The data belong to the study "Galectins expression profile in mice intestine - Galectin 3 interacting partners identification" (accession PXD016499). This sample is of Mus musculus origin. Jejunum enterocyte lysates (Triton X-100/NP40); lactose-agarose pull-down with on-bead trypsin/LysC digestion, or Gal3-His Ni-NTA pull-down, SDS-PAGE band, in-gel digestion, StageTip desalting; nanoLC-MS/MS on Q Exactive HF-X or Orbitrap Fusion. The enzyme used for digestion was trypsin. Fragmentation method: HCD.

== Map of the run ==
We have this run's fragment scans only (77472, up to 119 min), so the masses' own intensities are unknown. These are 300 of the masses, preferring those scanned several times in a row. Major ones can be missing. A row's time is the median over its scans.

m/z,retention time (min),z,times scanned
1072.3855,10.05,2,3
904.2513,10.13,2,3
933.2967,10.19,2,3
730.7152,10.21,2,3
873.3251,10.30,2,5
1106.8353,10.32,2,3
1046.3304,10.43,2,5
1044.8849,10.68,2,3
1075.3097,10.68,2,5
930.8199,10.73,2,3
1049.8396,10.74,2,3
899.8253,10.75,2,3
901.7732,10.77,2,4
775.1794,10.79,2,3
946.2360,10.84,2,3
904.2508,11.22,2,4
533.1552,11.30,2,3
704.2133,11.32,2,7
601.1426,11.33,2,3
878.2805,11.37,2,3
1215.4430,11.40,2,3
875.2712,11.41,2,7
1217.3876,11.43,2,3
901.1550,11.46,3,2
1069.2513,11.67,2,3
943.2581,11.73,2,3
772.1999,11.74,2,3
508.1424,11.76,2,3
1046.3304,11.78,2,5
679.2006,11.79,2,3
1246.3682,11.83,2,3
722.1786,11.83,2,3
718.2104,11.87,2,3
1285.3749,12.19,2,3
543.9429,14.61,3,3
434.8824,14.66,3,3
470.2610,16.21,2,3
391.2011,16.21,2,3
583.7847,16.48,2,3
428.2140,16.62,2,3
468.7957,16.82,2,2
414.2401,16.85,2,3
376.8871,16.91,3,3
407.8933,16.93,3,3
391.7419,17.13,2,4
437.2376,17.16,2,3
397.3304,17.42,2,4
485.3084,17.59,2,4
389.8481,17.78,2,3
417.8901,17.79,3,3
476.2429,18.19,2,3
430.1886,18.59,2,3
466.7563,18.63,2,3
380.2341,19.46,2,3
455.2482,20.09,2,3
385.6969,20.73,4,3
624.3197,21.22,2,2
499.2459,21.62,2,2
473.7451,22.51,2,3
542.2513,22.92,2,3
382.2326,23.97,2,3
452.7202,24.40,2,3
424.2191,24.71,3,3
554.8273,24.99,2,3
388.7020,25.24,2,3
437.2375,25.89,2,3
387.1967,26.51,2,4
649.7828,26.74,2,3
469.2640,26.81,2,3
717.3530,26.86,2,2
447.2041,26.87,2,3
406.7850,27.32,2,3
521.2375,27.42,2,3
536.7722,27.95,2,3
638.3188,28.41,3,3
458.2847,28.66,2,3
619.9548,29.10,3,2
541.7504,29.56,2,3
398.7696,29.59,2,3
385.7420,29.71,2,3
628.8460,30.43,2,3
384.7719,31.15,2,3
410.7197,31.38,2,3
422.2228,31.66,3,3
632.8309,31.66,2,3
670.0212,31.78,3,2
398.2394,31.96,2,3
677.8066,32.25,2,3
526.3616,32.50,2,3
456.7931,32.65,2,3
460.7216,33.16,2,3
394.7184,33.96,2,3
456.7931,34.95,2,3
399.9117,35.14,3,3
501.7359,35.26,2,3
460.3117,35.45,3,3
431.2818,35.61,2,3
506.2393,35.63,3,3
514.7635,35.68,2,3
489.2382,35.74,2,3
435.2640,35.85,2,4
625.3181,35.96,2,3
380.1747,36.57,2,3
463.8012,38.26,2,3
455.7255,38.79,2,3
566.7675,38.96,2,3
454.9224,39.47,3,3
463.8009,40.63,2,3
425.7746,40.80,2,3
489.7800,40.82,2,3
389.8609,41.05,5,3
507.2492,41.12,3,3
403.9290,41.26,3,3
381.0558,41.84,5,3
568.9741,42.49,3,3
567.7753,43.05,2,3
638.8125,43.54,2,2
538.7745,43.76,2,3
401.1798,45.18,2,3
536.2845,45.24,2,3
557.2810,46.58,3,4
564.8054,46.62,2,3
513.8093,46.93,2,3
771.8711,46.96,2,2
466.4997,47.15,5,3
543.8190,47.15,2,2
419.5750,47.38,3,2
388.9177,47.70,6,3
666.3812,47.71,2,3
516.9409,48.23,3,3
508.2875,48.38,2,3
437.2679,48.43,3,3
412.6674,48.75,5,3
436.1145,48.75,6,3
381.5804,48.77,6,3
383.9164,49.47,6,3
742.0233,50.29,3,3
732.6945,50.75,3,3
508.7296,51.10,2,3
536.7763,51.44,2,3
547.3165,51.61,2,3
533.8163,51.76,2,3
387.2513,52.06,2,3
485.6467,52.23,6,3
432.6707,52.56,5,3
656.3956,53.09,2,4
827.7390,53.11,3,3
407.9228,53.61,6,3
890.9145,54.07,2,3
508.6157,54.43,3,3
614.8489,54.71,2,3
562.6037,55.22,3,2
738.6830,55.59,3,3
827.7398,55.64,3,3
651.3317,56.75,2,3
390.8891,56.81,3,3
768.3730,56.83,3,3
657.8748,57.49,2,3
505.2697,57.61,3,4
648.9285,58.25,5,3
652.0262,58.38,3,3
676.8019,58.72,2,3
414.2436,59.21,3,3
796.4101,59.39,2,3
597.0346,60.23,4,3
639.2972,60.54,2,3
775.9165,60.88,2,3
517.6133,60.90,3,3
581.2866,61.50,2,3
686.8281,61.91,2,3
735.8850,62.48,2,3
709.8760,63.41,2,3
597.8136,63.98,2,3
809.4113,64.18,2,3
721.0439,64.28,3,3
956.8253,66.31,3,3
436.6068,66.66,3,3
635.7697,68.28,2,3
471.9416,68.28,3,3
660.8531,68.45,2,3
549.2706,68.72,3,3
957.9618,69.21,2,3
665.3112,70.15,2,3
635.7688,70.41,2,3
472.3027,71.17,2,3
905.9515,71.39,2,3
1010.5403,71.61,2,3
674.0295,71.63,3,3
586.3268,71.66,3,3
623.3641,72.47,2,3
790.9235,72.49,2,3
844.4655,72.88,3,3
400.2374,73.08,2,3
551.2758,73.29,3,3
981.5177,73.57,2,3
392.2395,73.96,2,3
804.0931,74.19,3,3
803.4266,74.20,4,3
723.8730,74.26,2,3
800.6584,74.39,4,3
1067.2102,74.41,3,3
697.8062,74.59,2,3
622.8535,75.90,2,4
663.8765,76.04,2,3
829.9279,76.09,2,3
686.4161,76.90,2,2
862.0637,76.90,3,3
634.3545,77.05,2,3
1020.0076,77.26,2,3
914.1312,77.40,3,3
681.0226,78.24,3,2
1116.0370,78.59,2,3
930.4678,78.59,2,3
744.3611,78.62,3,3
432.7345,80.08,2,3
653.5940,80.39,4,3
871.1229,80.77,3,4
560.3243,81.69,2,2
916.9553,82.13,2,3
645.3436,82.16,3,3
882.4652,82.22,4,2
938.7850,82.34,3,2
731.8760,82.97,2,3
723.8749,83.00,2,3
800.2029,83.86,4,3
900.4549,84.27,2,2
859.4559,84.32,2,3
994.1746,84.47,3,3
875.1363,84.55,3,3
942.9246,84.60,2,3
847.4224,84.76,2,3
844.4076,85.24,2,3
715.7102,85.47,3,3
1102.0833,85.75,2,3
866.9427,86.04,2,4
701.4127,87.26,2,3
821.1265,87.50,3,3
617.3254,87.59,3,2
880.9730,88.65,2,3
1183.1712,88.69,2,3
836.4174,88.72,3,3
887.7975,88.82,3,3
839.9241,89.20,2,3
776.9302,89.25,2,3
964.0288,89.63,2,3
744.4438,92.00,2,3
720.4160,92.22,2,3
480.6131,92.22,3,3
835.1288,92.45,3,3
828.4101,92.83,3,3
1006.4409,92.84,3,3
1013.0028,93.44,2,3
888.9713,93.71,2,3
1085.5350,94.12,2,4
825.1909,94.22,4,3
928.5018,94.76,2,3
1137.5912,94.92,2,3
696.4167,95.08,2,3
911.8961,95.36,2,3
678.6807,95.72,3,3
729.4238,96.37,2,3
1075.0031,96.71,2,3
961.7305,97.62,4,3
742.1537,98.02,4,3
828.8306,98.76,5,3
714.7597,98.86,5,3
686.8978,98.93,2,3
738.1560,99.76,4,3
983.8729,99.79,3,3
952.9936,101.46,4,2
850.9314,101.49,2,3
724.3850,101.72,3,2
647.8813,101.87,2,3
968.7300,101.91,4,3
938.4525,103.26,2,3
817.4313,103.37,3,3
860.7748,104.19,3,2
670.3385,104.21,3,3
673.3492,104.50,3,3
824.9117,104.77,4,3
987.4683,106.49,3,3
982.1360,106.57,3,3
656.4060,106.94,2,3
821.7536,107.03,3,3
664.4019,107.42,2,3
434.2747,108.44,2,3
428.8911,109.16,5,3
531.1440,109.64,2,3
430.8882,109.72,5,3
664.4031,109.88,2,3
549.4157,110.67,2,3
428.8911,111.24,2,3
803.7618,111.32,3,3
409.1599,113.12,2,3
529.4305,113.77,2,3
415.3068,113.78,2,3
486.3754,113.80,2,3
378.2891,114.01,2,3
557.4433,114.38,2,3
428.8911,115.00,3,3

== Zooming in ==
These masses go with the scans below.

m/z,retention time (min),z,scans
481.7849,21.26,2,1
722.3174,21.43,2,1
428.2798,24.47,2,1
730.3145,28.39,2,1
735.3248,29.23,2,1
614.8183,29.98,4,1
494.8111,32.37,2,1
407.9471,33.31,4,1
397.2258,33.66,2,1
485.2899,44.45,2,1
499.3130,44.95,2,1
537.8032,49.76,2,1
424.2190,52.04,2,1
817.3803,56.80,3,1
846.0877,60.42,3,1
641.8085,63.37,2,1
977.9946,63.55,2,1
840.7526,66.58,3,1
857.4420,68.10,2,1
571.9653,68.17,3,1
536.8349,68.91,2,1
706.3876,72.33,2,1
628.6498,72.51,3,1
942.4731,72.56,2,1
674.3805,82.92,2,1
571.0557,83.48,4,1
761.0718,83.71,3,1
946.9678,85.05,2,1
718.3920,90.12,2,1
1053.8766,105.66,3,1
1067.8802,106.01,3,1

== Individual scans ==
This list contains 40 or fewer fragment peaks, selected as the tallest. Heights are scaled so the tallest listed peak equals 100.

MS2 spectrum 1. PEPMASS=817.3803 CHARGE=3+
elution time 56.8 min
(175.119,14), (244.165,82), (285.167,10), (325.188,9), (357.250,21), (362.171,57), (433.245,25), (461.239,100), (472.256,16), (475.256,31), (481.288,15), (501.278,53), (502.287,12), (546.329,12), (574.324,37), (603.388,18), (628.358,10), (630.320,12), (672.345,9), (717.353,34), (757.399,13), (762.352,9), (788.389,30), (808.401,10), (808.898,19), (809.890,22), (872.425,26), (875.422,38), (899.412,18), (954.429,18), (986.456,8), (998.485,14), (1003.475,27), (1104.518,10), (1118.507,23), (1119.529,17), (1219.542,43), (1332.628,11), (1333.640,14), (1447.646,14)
Annotated peaks:
- y4, 501.278
- b10, 1219.542
- y8, 875.422
- y6, 717.353
- y7, 788.389
- b8, 1003.475
- b7, 872.425
- y10, 1118.507
- internal-QPVF, 472.256
- b4, 481.288
- y1, 175.119
- b12, 1447.646
- b11 M+1, 1333.640
- b6, 757.399
- y5, 630.320
- b11, 1332.628
- b2, 285.167
- b9, 1104.518
- b5, 628.358
- internal-QPV, 325.188
Leading candidate: RQPVFEDMTDIDQSASEPQTR
ID confidence: secure
Other candidates: none found

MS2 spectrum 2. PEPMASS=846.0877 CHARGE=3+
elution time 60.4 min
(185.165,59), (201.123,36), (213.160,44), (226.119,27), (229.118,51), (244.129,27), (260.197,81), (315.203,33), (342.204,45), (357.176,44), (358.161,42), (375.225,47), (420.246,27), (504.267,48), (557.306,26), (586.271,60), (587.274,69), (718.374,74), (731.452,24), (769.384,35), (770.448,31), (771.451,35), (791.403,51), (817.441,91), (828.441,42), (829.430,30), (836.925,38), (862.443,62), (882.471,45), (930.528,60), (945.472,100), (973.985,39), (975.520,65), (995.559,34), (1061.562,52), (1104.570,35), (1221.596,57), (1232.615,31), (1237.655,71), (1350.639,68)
Annotated peaks:
- y17 2+, 945.472
- y9, 975.520
- y8, 862.443
- a2, 185.165
- y7, 791.403
- b2, 213.160
- y18 2+, 973.985
- y10, 1104.570
- y3-H2O, 315.203
- y11, 1232.615
- y4, 420.246
- y5, 557.306
Leading candidate: VLTEM[Oxidation]GPPYATQQELASFHSVSK
ID confidence: probable
Other candidates: none found

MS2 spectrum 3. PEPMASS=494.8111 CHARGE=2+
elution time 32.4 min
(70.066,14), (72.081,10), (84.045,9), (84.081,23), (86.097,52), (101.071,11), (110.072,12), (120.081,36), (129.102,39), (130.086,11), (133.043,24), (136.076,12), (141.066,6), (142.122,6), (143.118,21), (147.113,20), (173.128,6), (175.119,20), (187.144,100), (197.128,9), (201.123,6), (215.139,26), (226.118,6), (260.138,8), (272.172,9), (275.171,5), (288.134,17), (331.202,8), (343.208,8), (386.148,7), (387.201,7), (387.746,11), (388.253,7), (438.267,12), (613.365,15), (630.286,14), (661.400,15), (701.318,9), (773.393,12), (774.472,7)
Annotated peaks:
- a2, 187.144
- imm L/I, 86.097
- b2, 215.139
- imm K-NH3, 84.081
- y1, 175.119
- y6, 661.400
- y8 2+, 438.267
- y7 2+, 387.746
- b2-H2O, 197.128
- y6 2+, 331.202
- y7, 774.472
- internal-LS, 201.123
- internal-LS-CO, 173.128
Leading candidate: LTLSAKSIR
ID confidence: secure
Other candidates: none found

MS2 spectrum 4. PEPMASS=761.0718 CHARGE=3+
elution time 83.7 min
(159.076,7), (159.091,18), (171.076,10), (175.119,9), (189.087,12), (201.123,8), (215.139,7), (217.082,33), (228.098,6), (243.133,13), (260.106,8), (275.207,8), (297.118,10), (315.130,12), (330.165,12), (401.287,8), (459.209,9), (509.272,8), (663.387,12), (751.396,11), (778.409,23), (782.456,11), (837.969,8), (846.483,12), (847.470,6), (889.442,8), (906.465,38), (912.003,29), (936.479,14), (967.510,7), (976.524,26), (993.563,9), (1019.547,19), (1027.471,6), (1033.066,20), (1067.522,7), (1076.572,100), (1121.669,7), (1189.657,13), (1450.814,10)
Annotated peaks:
- b2, 217.082
- y15 2+, 912.003
- y16 2+, 976.524
- y17 2+, 1033.066
- b3, 330.165
- a2, 189.087
- y14 2+, 846.483
- y13 2+, 782.456
- y12, 1450.814
- y8, 993.563
- b4, 459.209
- y14-NH3 2+, 837.969
- y2, 275.207
- y16-H2O 2+, 967.510
Leading candidate: TDLEMQIESLKEELAYLKK
ID confidence: secure
Other candidates: none found

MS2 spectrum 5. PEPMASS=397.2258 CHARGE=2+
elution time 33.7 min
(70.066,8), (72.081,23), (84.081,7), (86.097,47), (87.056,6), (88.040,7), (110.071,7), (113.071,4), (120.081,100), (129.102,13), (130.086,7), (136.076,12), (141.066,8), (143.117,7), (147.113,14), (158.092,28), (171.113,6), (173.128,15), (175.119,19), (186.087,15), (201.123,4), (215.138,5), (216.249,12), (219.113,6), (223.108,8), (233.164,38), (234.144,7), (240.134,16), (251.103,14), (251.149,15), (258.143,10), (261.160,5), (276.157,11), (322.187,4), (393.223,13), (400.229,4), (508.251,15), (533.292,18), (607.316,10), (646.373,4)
Annotated peaks:
- imm F, 120.081
- imm L/I, 86.097
- a2, 233.164
- imm V, 72.081
- y5, 533.292
- internal-TV-CO, 173.128
- y1, 147.113
- y1-H2O, 129.102
- y2, 276.157
- y2-H2O, 258.143
- imm K-NH3, 84.081
- y1-NH3, 130.086
- internal-LG-CO, 143.117
- internal-LG, 171.113
- b2, 261.160
- internal-TV, 201.123
- y6, 646.373
Leading candidate: FLGTVEK
ID confidence: favoured
Other candidates: none found

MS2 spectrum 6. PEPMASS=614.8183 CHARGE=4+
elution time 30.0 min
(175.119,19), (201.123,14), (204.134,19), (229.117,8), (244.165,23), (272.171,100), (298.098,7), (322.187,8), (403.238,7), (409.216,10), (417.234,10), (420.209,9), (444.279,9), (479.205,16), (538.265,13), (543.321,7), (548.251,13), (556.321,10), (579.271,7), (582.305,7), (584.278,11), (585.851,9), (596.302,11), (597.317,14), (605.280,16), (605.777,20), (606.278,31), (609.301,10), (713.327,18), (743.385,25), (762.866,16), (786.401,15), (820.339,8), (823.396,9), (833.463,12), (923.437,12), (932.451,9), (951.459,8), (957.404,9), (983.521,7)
Annotated peaks:
- y20 3+, 743.385
- y1, 175.119
- y13 2+, 713.327
- y14 2+, 762.866
- y21 3+, 786.401
- a2, 201.123
- b7, 833.463
- y9 2+, 584.278
- b7 2+, 417.234
- y6, 823.396
- y2, 322.187
- b2, 229.117
Leading candidate: VETLRPHVVGSGGTDKDKEEFR
ID confidence: probable
Other candidates: none found

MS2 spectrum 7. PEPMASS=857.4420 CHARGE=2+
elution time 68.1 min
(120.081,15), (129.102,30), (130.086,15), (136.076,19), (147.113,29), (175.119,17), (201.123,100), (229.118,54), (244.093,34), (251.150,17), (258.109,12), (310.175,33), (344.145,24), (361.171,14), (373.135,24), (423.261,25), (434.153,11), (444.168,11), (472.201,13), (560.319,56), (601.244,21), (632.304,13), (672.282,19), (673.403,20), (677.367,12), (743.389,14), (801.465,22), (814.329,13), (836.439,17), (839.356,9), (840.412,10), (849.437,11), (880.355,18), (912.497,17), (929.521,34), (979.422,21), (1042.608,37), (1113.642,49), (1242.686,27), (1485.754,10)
Annotated peaks:
- a2, 201.123
- y4, 560.319
- b2, 229.118
- y9, 1113.642
- y8, 1042.608
- y7, 929.521
- internal-DQ, 244.093
- y2, 310.175
- y1-H2O, 129.102
- y1, 147.113
- y10, 1242.686
- y3, 423.261
- internal-DQE, 373.135
- b3, 344.145
- y6, 801.465
- b5, 601.244
- y5, 673.403
- imm Y, 136.076
- b6, 672.282
- y7-NH3, 912.497
- internal-IH, 251.150
- y1-NH3, 130.086
- y12 2+, 743.389
- b4, 472.201
- internal-QE, 258.109
- y11-NH3 2+, 677.367
- y12, 1485.754
Leading candidate: DIDQEALQQIHLYK
ID confidence: secure
Other candidates: none found

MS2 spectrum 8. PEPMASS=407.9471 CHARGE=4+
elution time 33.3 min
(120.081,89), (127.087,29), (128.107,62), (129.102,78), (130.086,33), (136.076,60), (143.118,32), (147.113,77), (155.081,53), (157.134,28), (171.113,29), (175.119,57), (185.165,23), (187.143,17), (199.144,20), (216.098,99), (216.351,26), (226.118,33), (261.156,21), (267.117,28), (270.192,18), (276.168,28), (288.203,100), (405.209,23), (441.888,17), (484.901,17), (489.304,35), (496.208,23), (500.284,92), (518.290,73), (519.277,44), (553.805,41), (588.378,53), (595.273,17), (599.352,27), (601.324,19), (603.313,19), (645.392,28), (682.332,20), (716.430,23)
Annotated peaks:
- y4-H2O, 500.284
- imm F, 120.081
- y4, 518.290
- y1, 175.119
- y2, 276.168
- y3, 405.209
Leading candidate: GTEEFSHSVHIETR
ID confidence: probable
Other candidates: none found

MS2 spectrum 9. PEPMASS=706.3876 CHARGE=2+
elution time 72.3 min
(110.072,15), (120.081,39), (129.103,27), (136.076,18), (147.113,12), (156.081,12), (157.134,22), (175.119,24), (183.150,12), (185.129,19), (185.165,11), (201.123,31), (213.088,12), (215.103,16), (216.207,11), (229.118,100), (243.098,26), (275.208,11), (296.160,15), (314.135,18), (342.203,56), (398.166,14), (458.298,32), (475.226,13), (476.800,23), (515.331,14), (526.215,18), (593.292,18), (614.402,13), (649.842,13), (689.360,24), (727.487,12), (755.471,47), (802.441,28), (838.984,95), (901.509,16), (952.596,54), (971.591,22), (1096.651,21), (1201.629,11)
Annotated peaks:
- y7, 755.471
- y4, 458.298
- y1-H2O, 129.103
- b2, 243.098
- b5-H2O, 526.215
- b3, 314.135
- a2, 215.103
- y1, 147.113
Leading candidate: [Acetyl]-AEAETLPSLPITK
ID confidence: outside chance
Other candidates: none found

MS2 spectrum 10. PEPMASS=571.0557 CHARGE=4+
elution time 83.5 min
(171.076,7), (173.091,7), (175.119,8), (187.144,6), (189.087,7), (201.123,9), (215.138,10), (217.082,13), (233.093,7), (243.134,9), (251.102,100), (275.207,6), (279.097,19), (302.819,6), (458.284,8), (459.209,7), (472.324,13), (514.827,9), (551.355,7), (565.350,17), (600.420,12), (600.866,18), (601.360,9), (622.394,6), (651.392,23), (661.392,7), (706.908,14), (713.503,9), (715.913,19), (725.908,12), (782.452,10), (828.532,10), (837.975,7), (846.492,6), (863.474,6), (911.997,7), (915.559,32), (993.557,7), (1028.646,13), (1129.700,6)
Same neutral mass as scan 4, at another charge and at about the same time. Recurring here: that scan's b2, b4, y2, y8, y13 2+, y14 2+ and y15 2+.
Annotated peaks:
- b2, 217.082
- y12 2+, 725.908
- y13 2+, 782.452
- y15 2+, 911.997
- y11 2+, 661.392
- y4, 551.355
- y14-NH3 2+, 837.975
- a2, 189.087
- y8, 993.557
- b4, 459.209
- y5, 622.394
- y14 2+, 846.492
- y2, 275.207
Leading candidate: TDLEMQIESLKEELAYLKK
ID confidence: secure
Other candidates: none found
Another precursor seems to contribute: DYETATLSDIKALIR, charge 3, m/z 570.31; its peaks: y1 175.119, b2 279.097, y4 472.324, y5 600.420, y6 713.503, y7 828.532, y8 915.559, y9 1028.646

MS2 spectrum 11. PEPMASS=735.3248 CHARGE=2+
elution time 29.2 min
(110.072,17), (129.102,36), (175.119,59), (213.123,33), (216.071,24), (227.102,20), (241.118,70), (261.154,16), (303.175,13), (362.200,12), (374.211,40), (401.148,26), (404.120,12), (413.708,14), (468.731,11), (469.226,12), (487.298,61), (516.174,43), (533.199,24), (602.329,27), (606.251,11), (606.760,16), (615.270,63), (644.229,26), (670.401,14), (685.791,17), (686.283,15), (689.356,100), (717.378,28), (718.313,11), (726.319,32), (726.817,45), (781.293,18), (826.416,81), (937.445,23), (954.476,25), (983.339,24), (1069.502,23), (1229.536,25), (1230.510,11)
Annotated peaks:
- y6, 689.356
- y7, 826.416
- b2, 241.118
- y10 2+, 615.270
- y4, 487.298
- y1, 175.119
- precursor-NH3 2+, 726.817
- b4, 516.174
- y3, 374.211
- a2, 213.123
- precursor-H2O 2+, 726.319
- y5, 602.329
- b3, 401.148
- b5, 644.229
- y8, 954.476
- y10, 1229.536
- b8, 983.339
- y8-NH3, 937.445
- y9, 1069.502
- b6, 781.293
- imm H, 110.072
- y10-NH3 2+, 606.760
- y7 2+, 413.708
- y2, 303.175
- internal-C[Carbamidomethyl]DQ, 404.120
- y8-NH3 2+, 469.226
- y8-H2O 2+, 468.731
Leading candidate: [Delta:H(2)C(2)]-VDC[Carbamidomethyl]DQHSDIAQR
ID confidence: probable
Other candidates: none found

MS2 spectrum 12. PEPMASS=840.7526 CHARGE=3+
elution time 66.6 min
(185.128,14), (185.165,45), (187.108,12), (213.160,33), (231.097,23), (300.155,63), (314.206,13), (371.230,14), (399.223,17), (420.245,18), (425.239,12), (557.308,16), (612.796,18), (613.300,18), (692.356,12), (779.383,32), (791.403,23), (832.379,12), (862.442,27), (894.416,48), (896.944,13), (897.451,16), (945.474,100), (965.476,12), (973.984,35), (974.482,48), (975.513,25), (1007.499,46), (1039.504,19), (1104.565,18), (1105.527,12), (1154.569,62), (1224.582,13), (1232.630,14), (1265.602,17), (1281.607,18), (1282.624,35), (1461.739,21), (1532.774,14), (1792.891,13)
Against scan 2, the neutral mass is about 16.01 Da lighter. Shared peaks include that scan's y4, y5, y7, y8, y10, y11, y17 2+ and y18 2+.
Annotated peaks:
- y17 2+, 945.474
- y18 2+ M+1, 974.482
- a2, 185.165
- y18 2+, 973.984
- b2, 213.160
- y8, 862.442
- y7, 791.403
- internal-TE, 231.097
- y13, 1461.739
- y19 2+, 1039.504
- b6-H2O, 613.300
- y4, 420.245
- y10, 1104.565
- y5, 557.308
- y16 2+ M+1, 897.451
- y14, 1532.774
- y11, 1232.630
- internal-LA, 185.128
- y16, 1792.891
- y16 2+, 896.944
- b3, 314.206
- internal-SV, 187.108
- b4-H2O, 425.239
- y18-NH3 2+, 965.476
Leading candidate: VLTEMGPPYATQQELASFHSVSK
ID confidence: secure
Other candidates: none found

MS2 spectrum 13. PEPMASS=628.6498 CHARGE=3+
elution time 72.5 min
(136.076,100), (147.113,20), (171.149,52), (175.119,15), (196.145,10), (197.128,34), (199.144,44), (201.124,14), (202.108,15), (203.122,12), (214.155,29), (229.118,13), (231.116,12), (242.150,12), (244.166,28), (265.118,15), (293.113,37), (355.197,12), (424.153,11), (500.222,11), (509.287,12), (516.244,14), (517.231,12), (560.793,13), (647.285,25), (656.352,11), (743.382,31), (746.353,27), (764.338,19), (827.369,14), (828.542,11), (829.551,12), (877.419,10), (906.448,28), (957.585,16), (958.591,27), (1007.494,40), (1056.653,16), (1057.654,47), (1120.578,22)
Annotated peaks:
- imm Y, 136.076
- y8, 1007.494
- internal-YE, 293.113
- y6, 743.382
- a2, 214.155
- y7, 906.448
- y2, 244.166
- b6-H2O, 746.353
- b5-H2O, 647.285
- y9, 1120.578
- y1, 147.113
- internal-TY, 265.118
- b4-H2O, 516.244
- y9 2+, 560.793
- y3-NH3, 355.197
- internal-MV, 231.116
- internal-MV-CO, 203.122
- y4, 509.287
- b2, 242.150
- b4-NH3, 517.231
- y5, 656.352
- internal-YEM, 424.153
- internal-SFHQ, 500.222
Leading candidate: QLYEMVLTYSFHQPK
ID confidence: secure
Other candidates: none found

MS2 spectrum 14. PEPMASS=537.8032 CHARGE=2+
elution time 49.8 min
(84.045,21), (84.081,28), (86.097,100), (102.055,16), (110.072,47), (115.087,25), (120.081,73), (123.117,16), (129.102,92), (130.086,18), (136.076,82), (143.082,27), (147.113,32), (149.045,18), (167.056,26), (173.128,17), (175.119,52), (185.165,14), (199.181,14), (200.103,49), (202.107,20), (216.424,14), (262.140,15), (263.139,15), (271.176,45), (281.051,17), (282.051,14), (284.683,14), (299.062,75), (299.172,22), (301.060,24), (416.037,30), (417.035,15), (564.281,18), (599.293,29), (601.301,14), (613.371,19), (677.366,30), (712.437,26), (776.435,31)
Annotated peaks:
- imm L/I, 86.097
- y1, 175.119
- b3, 200.103
- y2-NH3, 271.176
- y6, 776.435
- y5, 677.366
- b2, 143.082
- y6-CH4SO, 712.437
- a2, 115.087
- b4, 299.172
- imm E-H2O, 84.045
- y5-CH4SO, 613.371
- y4, 564.281
- imm E, 102.055
Leading candidate: AAGVVLEM[Oxidation]IR
ID confidence: secure
Other candidates: none found

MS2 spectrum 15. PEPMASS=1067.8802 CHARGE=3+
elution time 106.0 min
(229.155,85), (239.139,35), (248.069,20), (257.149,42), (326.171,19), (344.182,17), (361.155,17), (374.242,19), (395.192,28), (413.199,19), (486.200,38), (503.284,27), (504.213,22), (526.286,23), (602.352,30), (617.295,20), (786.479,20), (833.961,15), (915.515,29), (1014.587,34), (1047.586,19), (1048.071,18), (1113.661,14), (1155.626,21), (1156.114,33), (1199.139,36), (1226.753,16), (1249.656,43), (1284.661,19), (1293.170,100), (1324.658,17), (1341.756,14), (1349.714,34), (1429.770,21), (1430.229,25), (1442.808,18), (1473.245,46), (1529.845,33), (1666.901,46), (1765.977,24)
Annotated peaks:
- y25 2+, 1293.170
- a2, 229.155
- y28 2+, 1473.245
- y15, 1666.901
- y24 2+, 1249.656
- b2, 257.149
- b4-H2O, 486.200
- y23 2+, 1199.139
- b2-H2O, 239.139
- y9, 1014.587
- y26 2+, 1349.714
- y14, 1529.845
- y5, 602.352
- y8, 915.515
- y4, 503.284
- y16, 1765.977
- b4, 504.213
- y22 2+, 1155.626
- y7, 786.479
- b5, 617.295
- internal-SC[Carbamidomethyl], 248.069
- y3, 374.242
- b3-H2O, 326.171
- y20 2+, 1047.586
- y25-NH3 2+, 1284.661
- y13, 1442.808
- b3, 344.182
- internal-LSC[Carbamidomethyl], 361.155
- y11, 1226.753
- y15 2+, 833.961
- y12, 1341.756
- y10, 1113.661
Leading candidate: [Acetyl]-TLSC[Carbamidomethyl]LSTSTDAASVVHSTDLVVEAIVENLK
ID confidence: probable
Other candidates: none found

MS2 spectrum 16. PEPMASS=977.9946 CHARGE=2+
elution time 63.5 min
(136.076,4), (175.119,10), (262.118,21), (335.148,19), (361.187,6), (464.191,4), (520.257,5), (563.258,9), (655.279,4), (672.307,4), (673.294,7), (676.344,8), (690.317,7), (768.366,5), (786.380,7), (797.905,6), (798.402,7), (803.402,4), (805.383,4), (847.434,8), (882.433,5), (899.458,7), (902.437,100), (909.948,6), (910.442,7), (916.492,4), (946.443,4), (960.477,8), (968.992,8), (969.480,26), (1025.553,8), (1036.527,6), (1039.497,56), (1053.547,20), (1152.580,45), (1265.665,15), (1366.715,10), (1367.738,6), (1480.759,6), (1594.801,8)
Annotated peaks:
- y7, 902.437
- y8, 1039.497
- y9, 1152.580
- precursor-NH3 2+, 969.480
- b2, 262.118
- b9, 1053.547
- y2, 335.148
- y10, 1265.665
- y11, 1366.715
- y1, 175.119
- y4, 563.258
- y5, 676.344
- precursor-H2O 2+, 968.992
- a9, 1025.553
- y14 2+, 847.434
- y13, 1594.801
- b7-NH3, 786.380
- b6, 690.317
- y13 2+ M+1, 798.402
- b6-NH3, 673.294
- b8-NH3, 899.458
- b9-NH3, 1036.527
- y12, 1480.759
- b3, 361.187
- y13 2+, 797.905
- b15-NH3 2+, 882.433
- y8 2+, 520.257
- b6-H2O, 672.307
- b7, 803.402
- b8, 916.492
- y3, 464.191
- y6, 805.383
Leading candidate: FNVNNTILHPEIVEC[Carbamidomethyl]R
ID confidence: secure
Other candidates: none found

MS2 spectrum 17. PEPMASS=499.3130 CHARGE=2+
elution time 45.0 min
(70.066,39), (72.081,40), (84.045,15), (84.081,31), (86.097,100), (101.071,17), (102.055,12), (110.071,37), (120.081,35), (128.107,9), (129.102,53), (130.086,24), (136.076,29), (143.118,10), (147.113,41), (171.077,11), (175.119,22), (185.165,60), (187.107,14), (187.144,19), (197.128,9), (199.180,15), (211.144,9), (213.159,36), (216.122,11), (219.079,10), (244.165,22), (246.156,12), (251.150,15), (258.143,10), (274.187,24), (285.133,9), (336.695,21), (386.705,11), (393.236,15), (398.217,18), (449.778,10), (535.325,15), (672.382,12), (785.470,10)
Annotated peaks:
- imm L/I, 86.097
- a2, 185.165
- y1-H2O, 129.102
- y1, 147.113
- imm V, 72.081
- imm H, 110.071
- b2, 213.159
- imm F, 120.081
- imm K-NH3, 84.081
- y1-NH3, 130.086
- y5 2+, 336.695
- internal-LHF, 398.217
- imm Q, 101.071
- internal-LH, 251.150
- y6 2+, 393.236
- imm Q-NH3, 84.045
- y4, 535.325
- y5, 672.382
- y6, 785.470
- y2-NH3, 258.143
- y7 2+, 449.778
- internal-HF, 285.133
Leading candidate: VLLHFIQK
ID confidence: secure
Other candidates: none found

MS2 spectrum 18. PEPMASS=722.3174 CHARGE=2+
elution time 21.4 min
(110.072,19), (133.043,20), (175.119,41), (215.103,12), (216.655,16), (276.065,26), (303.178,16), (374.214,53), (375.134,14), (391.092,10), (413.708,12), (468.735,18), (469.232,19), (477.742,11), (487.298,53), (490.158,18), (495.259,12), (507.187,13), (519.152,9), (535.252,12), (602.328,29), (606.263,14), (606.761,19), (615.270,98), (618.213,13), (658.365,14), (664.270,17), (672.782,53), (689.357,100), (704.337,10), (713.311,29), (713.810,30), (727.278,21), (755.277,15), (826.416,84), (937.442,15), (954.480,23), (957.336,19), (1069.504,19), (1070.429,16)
Relative to scan 11, this peptide measures about 26.01 Da lighter. Shared peaks include scan 11's y4, y5, y6, y7, y7 2+, y8, y9 and y10 2+. Shifted by that mass: that scan's b2 to 215.103, b3 to 375.134, b4 to 490.158, b5 to 618.213, b6 to 755.277.
Annotated peaks:
- y6, 689.357
- y10 2+, 615.270
- y7, 826.416
- y4, 487.298
- y11 2+, 672.782
- y3, 374.214
- y1, 175.119
- precursor-NH3 2+, 713.810
- precursor-H2O 2+, 713.311
- y5, 602.328
- internal-DC[Carbamidomethyl], 276.065
- y8, 954.480
- a6, 727.278
- imm C(cam), 133.043
- b8, 957.336
- y9, 1069.504
- y10-NH3 2+, 606.761
- y8-NH3 2+, 469.232
- imm H, 110.072
- y8-H2O 2+, 468.735
- b4, 490.158
- y11-NH3 2+, 664.270
- y2, 303.178
- b9, 1070.429
- y8-NH3, 937.442
- b6, 755.277
- b3, 375.134
- y10-H2O 2+, 606.263
- b5, 618.213
- b2, 215.103
- y7 2+, 413.708
- y9 2+, 535.252
- y8 2+, 477.742
- internal-DC[Carbamidomethyl]D, 391.092
- internal-DC[Carbamidomethyl]DQ, 519.152
Leading candidate: VDC[Carbamidomethyl]DQHSDIAQR
ID confidence: secure
Other candidates: none found

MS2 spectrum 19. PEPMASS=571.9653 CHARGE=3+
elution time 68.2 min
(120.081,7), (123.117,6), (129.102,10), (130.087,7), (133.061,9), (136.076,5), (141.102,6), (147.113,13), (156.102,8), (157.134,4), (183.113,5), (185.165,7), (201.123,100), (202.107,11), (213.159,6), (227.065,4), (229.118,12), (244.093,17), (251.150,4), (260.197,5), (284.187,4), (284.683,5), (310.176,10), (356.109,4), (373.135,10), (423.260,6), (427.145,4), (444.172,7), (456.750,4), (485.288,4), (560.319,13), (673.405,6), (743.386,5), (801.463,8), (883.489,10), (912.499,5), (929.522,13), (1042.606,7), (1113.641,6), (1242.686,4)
Same neutral mass as scan 7, in a different charge state and at about the same time. Recurring here: scan 7's y4, y5, y6, y7, y8, y9, y10 and y12 2+.
Annotated peaks:
- a2, 201.123
- internal-DQ, 244.093
- y4, 560.319
- y1, 147.113
- y7, 929.522
- b2, 229.118
- y1-H2O, 129.102
- internal-DQE, 373.135
- y2, 310.176
- y6, 801.463
- y1-NH3, 130.087
- y8, 1042.606
- internal-DQEA, 444.172
- y3, 423.260
- y9, 1113.641
- y5, 673.405
- y7-NH3, 912.499
- imm Y, 136.076
- y12 2+, 743.386
- internal-IH, 251.150
- y10, 1242.686
- y7-NH3 2+, 456.750
Leading candidate: DIDQEALQQIHLYK
ID confidence: secure
Other candidates: none found

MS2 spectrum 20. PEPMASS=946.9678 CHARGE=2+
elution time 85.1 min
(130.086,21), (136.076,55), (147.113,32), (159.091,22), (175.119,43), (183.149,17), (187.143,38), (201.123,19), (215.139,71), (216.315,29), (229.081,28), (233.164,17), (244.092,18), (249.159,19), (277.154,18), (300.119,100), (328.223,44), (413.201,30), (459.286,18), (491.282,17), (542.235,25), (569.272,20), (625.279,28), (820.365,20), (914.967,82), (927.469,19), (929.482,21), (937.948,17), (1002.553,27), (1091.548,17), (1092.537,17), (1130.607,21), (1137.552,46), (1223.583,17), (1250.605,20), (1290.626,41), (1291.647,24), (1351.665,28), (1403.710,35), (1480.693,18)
Annotated peaks:
- b3, 300.119
- imm Y, 136.076
- y9, 1137.552
- y1, 147.113
- b4, 413.201
- y11, 1351.665
- b2, 229.081
- b6-H2O, 625.279
- b5, 542.235
- y1-NH3, 130.086
- y4, 569.272
- y10, 1250.605
- y6, 820.365
- y12, 1480.693
- precursor-H2O 2+, 937.948
Leading candidate: [Delta:H(2)C(2)]-SDALETLGFLNHYQMK
ID confidence: favoured
Other candidates: none found

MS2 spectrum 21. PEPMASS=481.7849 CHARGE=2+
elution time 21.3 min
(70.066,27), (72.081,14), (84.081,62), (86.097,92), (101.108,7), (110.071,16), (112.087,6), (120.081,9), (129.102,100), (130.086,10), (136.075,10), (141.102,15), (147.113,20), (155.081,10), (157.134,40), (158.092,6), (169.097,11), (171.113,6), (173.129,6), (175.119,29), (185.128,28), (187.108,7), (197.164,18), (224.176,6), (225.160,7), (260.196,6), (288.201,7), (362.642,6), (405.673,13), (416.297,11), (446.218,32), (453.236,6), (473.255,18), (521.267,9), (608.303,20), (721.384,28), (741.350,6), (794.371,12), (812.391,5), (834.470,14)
Annotated peaks:
- imm L/I, 86.097
- imm K-NH3, 84.081
- y1, 175.119
- y7, 721.384
- y6, 608.303
- y8, 834.470
- y5, 521.267
- a1, 101.108
- b2-NH3, 225.160
- y1-NH3, 158.092
- imm R-NH3, 112.087
- b2-H2O, 224.176
Leading candidate: KLLSTGTSR
ID confidence: secure
Other candidates: none found

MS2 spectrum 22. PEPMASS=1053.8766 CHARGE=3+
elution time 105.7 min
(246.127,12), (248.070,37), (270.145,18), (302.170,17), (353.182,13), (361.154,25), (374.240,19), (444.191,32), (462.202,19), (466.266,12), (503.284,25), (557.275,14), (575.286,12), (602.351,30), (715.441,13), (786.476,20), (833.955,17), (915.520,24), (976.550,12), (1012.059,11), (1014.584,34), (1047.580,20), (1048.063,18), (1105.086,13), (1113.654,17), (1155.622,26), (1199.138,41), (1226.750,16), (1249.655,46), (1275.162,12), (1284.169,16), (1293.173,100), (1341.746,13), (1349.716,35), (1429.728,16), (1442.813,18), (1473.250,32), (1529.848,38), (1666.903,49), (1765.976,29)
Against scan 15, the neutral mass is about 42.01 Da lighter. Recurring here: that scan's y16, y20 2+, y22 2+, y23 2+, y24 2+, y25 2+, y26 2+ and y28 2+. Moved by the same mass: scan 15's b3 to 302.170, b4 to 462.202, b5 to 575.286.
Annotated peaks:
- y25 2+, 1293.173
- y15, 1666.903
- y24 2+, 1249.655
- y23 2+, 1199.138
- y14, 1529.848
- internal-SC[Carbamidomethyl], 248.070
- y26 2+, 1349.716
- y9, 1014.584
- y28 2+, 1473.250
- b4-H2O, 444.191
- y5, 602.351
- y16, 1765.976
- y22 2+, 1155.622
- internal-LSC[Carbamidomethyl], 361.154
- y4, 503.284
- y8, 915.520
- y7, 786.476
- y20 2+, 1047.580
- b4, 462.202
- y3, 374.240
- y13, 1442.813
- b3, 302.170
- y15 2+, 833.955
- y10, 1113.654
- y25-H2O 2+, 1284.169
- y11, 1226.750
- y27 2+, 1429.728
- b5-H2O, 557.275
- y6, 715.441
- y21 2+, 1105.086
- b5, 575.286
- y18 2+, 976.550
- y19 2+, 1012.059
Leading candidate: TLSC[Carbamidomethyl]LSTSTDAASVVHSTDLVVEAIVENLK
ID confidence: secure
Other candidates: none found

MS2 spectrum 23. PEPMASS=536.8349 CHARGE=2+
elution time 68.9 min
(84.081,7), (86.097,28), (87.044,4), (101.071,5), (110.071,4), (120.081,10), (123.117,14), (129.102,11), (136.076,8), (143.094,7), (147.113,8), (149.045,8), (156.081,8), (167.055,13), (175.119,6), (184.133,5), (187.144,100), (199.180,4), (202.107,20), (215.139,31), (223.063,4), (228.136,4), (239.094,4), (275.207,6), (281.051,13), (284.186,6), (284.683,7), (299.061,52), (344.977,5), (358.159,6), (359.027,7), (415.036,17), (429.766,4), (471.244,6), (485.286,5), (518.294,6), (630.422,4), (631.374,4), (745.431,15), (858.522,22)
Annotated peaks:
- a2, 187.144
- b2, 215.139
- imm L/I, 86.097
- y7, 858.522
- y6, 745.431
- y1-H2O, 129.102
- y1, 147.113
- imm K-NH3, 84.081
- internal-LDE, 358.159
- y2, 275.207
- internal-ILDE, 471.244
- y7 2+, 429.766
- y5, 630.422
Leading candidate: TILDELLKK
ID confidence: secure
Other candidates: none found

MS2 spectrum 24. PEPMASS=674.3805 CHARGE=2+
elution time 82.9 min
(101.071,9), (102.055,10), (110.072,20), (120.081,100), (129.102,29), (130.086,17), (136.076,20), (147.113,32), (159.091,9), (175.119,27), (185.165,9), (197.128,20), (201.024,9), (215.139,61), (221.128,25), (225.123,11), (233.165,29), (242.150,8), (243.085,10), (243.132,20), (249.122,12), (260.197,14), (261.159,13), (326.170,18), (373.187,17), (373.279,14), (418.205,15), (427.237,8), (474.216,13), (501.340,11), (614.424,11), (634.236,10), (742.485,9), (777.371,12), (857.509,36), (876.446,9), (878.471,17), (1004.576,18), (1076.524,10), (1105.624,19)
Annotated peaks:
- imm F, 120.081
- a2, 215.139
- y7, 857.509
- y1, 147.113
- y1-H2O, 129.102
- internal-TF-CO, 221.128
- b2, 243.132
- y9, 1105.624
- b3-H2O, 326.170
- y8, 1004.576
- y1-NH3, 130.086
- y2, 260.197
- y3, 373.279
- internal-TF, 249.122
- y5, 614.424
- y4, 501.340
- b2-H2O, 225.123
- a1, 102.055
- y6, 742.485
- imm Q, 101.071
- internal-QL, 242.150
Leading candidate: ELTFDQLQLLK
ID confidence: secure
Other candidates: none found

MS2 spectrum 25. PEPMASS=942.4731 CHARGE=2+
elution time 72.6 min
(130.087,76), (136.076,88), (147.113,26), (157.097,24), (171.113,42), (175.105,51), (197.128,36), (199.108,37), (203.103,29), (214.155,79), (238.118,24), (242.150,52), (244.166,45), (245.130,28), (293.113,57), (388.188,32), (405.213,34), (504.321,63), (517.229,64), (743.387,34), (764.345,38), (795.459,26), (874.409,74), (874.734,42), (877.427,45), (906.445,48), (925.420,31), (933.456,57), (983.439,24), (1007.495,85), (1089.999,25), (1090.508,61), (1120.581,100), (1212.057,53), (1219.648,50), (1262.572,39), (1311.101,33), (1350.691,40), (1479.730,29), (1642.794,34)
Same neutral mass as scan 13, in a different charge state and at about the same time. Shared peaks include that scan's b2, y1, y2, y6, y7, y8 and y9.
Annotated peaks:
- y9, 1120.581
- imm Y, 136.076
- y8, 1007.495
- a2, 214.155
- y1-NH3, 130.087
- b4-NH3, 517.229
- internal-YE, 293.113
- b2, 242.150
- y10, 1219.648
- y7, 906.445
- y2, 244.166
- y11, 1350.691
- y6, 743.387
- b3, 405.213
- y13, 1642.794
- b3-NH3, 388.188
- y12, 1479.730
- y1, 147.113
Leading candidate: QLYEMVLTYSFHQPK
ID confidence: secure
Other candidates: none found

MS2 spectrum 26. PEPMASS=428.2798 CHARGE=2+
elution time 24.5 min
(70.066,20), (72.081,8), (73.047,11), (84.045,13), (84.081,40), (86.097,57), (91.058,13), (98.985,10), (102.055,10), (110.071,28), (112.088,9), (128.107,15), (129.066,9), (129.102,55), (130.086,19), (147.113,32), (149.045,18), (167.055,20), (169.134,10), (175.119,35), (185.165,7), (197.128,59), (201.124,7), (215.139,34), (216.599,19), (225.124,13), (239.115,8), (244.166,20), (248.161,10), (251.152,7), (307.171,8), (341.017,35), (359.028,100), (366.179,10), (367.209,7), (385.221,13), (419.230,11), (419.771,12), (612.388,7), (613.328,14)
Annotated peaks: none made
Leading candidate: unknown

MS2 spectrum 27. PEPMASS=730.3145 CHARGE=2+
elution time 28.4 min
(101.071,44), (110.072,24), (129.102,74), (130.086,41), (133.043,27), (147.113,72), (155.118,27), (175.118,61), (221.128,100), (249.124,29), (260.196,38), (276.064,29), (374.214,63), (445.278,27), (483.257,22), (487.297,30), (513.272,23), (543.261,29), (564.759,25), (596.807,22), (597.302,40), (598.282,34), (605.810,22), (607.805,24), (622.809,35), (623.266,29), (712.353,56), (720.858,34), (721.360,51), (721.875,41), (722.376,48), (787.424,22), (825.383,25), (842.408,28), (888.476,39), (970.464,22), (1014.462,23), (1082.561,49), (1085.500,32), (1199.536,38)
Against scan 18, the neutral mass is about 15.99 Da heavier. Shared peaks include that scan's y1, y3 and y4. Shifted by that mass, divided by the ion's charge: scan 18's y7 to 842.408, y8 to 970.464, y9 to 1085.500, y10 2+ to 623.266.
Annotated peaks:
- y3, 374.214
- y1, 175.118
- imm Q, 101.071
- y9, 1085.500
- y4, 487.297
- y10 2+, 623.266
- y7, 842.408
- imm C(cam), 133.043
- y7-NH3, 825.383
- imm H, 110.072
- y8, 970.464
Leading candidate: VDC[Carbamidomethyl]DQH[Oxidation]SDIAQR
ID confidence: favoured
Other candidates: none found

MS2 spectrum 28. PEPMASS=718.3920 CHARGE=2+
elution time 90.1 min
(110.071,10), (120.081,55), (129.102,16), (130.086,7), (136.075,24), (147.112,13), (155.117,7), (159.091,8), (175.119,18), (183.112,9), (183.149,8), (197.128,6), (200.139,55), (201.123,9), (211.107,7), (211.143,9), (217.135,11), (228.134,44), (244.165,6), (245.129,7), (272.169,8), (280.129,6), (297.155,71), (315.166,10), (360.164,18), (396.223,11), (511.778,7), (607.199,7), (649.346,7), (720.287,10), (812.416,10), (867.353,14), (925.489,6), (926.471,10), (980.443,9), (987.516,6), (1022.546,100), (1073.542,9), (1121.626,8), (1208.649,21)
Annotated peaks:
- y8, 1022.546
- b3-H2O, 297.155
- imm F, 120.081
- a2, 200.139
- b2, 228.134
- imm Y, 136.075
- y10, 1208.649
- y1, 175.119
- internal-FP-CO, 217.135
- b4-H2O, 396.223
- b3, 315.166
- y6, 812.416
- internal-LS-H2O, 183.112
- internal-LS, 201.123
- internal-PL, 211.143
- internal-PL-CO, 183.149
- y9, 1121.626
- y2, 272.169
- b2-NH3, 211.107
- y8 2+, 511.778
- internal-FP, 245.129
- y5, 649.346
- internal-VP, 197.128
- y7, 925.489
Leading candidate: NLSVPLYMVFPR
ID confidence: secure
Other candidates: none found

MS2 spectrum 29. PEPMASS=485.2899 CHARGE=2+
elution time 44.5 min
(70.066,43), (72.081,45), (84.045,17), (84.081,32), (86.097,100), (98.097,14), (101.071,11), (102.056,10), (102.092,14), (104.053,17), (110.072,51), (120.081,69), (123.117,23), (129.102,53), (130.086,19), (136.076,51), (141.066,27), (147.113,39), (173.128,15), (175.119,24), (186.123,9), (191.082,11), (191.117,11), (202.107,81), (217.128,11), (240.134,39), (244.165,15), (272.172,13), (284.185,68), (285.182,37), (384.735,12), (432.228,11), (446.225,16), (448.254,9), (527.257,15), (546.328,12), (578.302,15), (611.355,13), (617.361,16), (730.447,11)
Annotated peaks:
- imm L/I, 86.097
- y1-H2O, 129.102
- imm V, 72.081
- b3, 240.134
- y1, 147.113
- imm K-NH3, 84.081
- b2, 141.066
- y1-NH3, 130.086
- b1, 84.045
- y6, 617.361
- y5, 546.328
- imm Q, 101.071
- y7, 730.447
Leading candidate: [Delta:H(2)C(2)]-GGVLAGQLTK
ID confidence: favoured
Other candidates: none found

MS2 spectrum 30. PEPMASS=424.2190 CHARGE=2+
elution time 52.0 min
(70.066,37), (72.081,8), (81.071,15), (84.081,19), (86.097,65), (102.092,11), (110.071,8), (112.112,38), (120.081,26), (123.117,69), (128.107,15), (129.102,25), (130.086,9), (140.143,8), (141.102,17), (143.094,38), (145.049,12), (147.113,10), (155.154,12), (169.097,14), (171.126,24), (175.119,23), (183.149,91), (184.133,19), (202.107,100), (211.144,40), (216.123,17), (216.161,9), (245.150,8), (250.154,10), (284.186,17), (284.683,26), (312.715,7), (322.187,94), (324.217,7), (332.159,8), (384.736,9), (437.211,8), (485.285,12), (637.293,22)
Annotated peaks:
- y2, 322.187
- a2, 183.149
- imm L/I, 86.097
- b2, 211.144
- a1, 112.112
- imm F, 120.081
- y1, 175.119
- y5, 637.293
- y3, 437.211
Leading candidate: [Delta:H(2)C(2)]-LAAEDFR
ID confidence: probable
Other candidates: none found

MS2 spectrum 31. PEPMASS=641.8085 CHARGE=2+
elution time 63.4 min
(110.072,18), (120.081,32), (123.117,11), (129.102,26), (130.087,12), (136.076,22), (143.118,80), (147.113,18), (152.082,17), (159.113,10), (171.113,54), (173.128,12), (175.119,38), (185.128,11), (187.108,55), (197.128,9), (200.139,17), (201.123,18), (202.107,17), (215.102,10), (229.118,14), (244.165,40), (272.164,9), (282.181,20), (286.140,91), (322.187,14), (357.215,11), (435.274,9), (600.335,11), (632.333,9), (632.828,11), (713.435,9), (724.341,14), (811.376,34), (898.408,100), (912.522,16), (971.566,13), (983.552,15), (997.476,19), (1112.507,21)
Annotated peaks:
- y7, 898.408
- b3, 286.140
- a2, 143.118
- internal-VS, 187.108
- b2, 171.113
- y1, 175.119
- y6, 811.376
- imm F, 120.081
- y9, 1112.507
- y8, 997.476
- internal-LD-CO, 201.123
- y2, 322.187
- y5, 724.341
- internal-LD, 229.118
- internal-VS-CO, 159.113
- internal-DV, 215.102
- y3, 435.274
Leading candidate: GLDVSSC[Carbamidomethyl]EIFR
ID confidence: secure
Other candidates: none found

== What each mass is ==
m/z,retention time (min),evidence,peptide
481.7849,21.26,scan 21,KLLSTGTSR
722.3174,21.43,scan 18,VDC[Carbamidomethyl]DQHSDIAQR
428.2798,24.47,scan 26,unknown
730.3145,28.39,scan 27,VDC[Carbamidomethyl]DQH[Oxidation]SDIAQR (uncertain)
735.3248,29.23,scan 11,[Delta:H(2)C(2)]-VDC[Carbamidomethyl]DQHSDIAQR
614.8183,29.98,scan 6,VETLRPHVVGSGGTDKDKEEFR
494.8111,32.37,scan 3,LTLSAKSIR
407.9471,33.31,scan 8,GTEEFSHSVHIETR
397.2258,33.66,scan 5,FLGTVEK (uncertain)
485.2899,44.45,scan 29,[Delta:H(2)C(2)]-GGVLAGQLTK (uncertain)
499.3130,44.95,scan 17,VLLHFIQK
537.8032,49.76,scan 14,AAGVVLEM[Oxidation]IR
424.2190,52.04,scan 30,[Delta:H(2)C(2)]-LAAEDFR
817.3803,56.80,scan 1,RQPVFEDMTDIDQSASEPQTR
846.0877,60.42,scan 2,VLTEM[Oxidation]GPPYATQQELASFHSVSK
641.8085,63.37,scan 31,GLDVSSC[Carbamidomethyl]EIFR
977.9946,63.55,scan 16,FNVNNTILHPEIVEC[Carbamidomethyl]R
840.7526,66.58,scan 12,VLTEMGPPYATQQELASFHSVSK
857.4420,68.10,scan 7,DIDQEALQQIHLYK
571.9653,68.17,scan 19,DIDQEALQQIHLYK
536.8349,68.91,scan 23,TILDELLKK
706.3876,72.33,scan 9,[Acetyl]-AEAETLPSLPITK (only a guess)
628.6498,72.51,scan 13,QLYEMVLTYSFHQPK
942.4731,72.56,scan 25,QLYEMVLTYSFHQPK
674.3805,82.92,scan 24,ELTFDQLQLLK
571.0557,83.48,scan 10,TDLEMQIESLKEELAYLKK
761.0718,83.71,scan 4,TDLEMQIESLKEELAYLKK
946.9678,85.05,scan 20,[Delta:H(2)C(2)]-SDALETLGFLNHYQMK (uncertain)
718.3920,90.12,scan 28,NLSVPLYMVFPR
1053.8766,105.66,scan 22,TLSC[Carbamidomethyl]LSTSTDAASVVHSTDLVVEAIVENLK
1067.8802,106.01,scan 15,[Acetyl]-TLSC[Carbamidomethyl]LSTSTDAASVVHSTDLVVEAIVENLK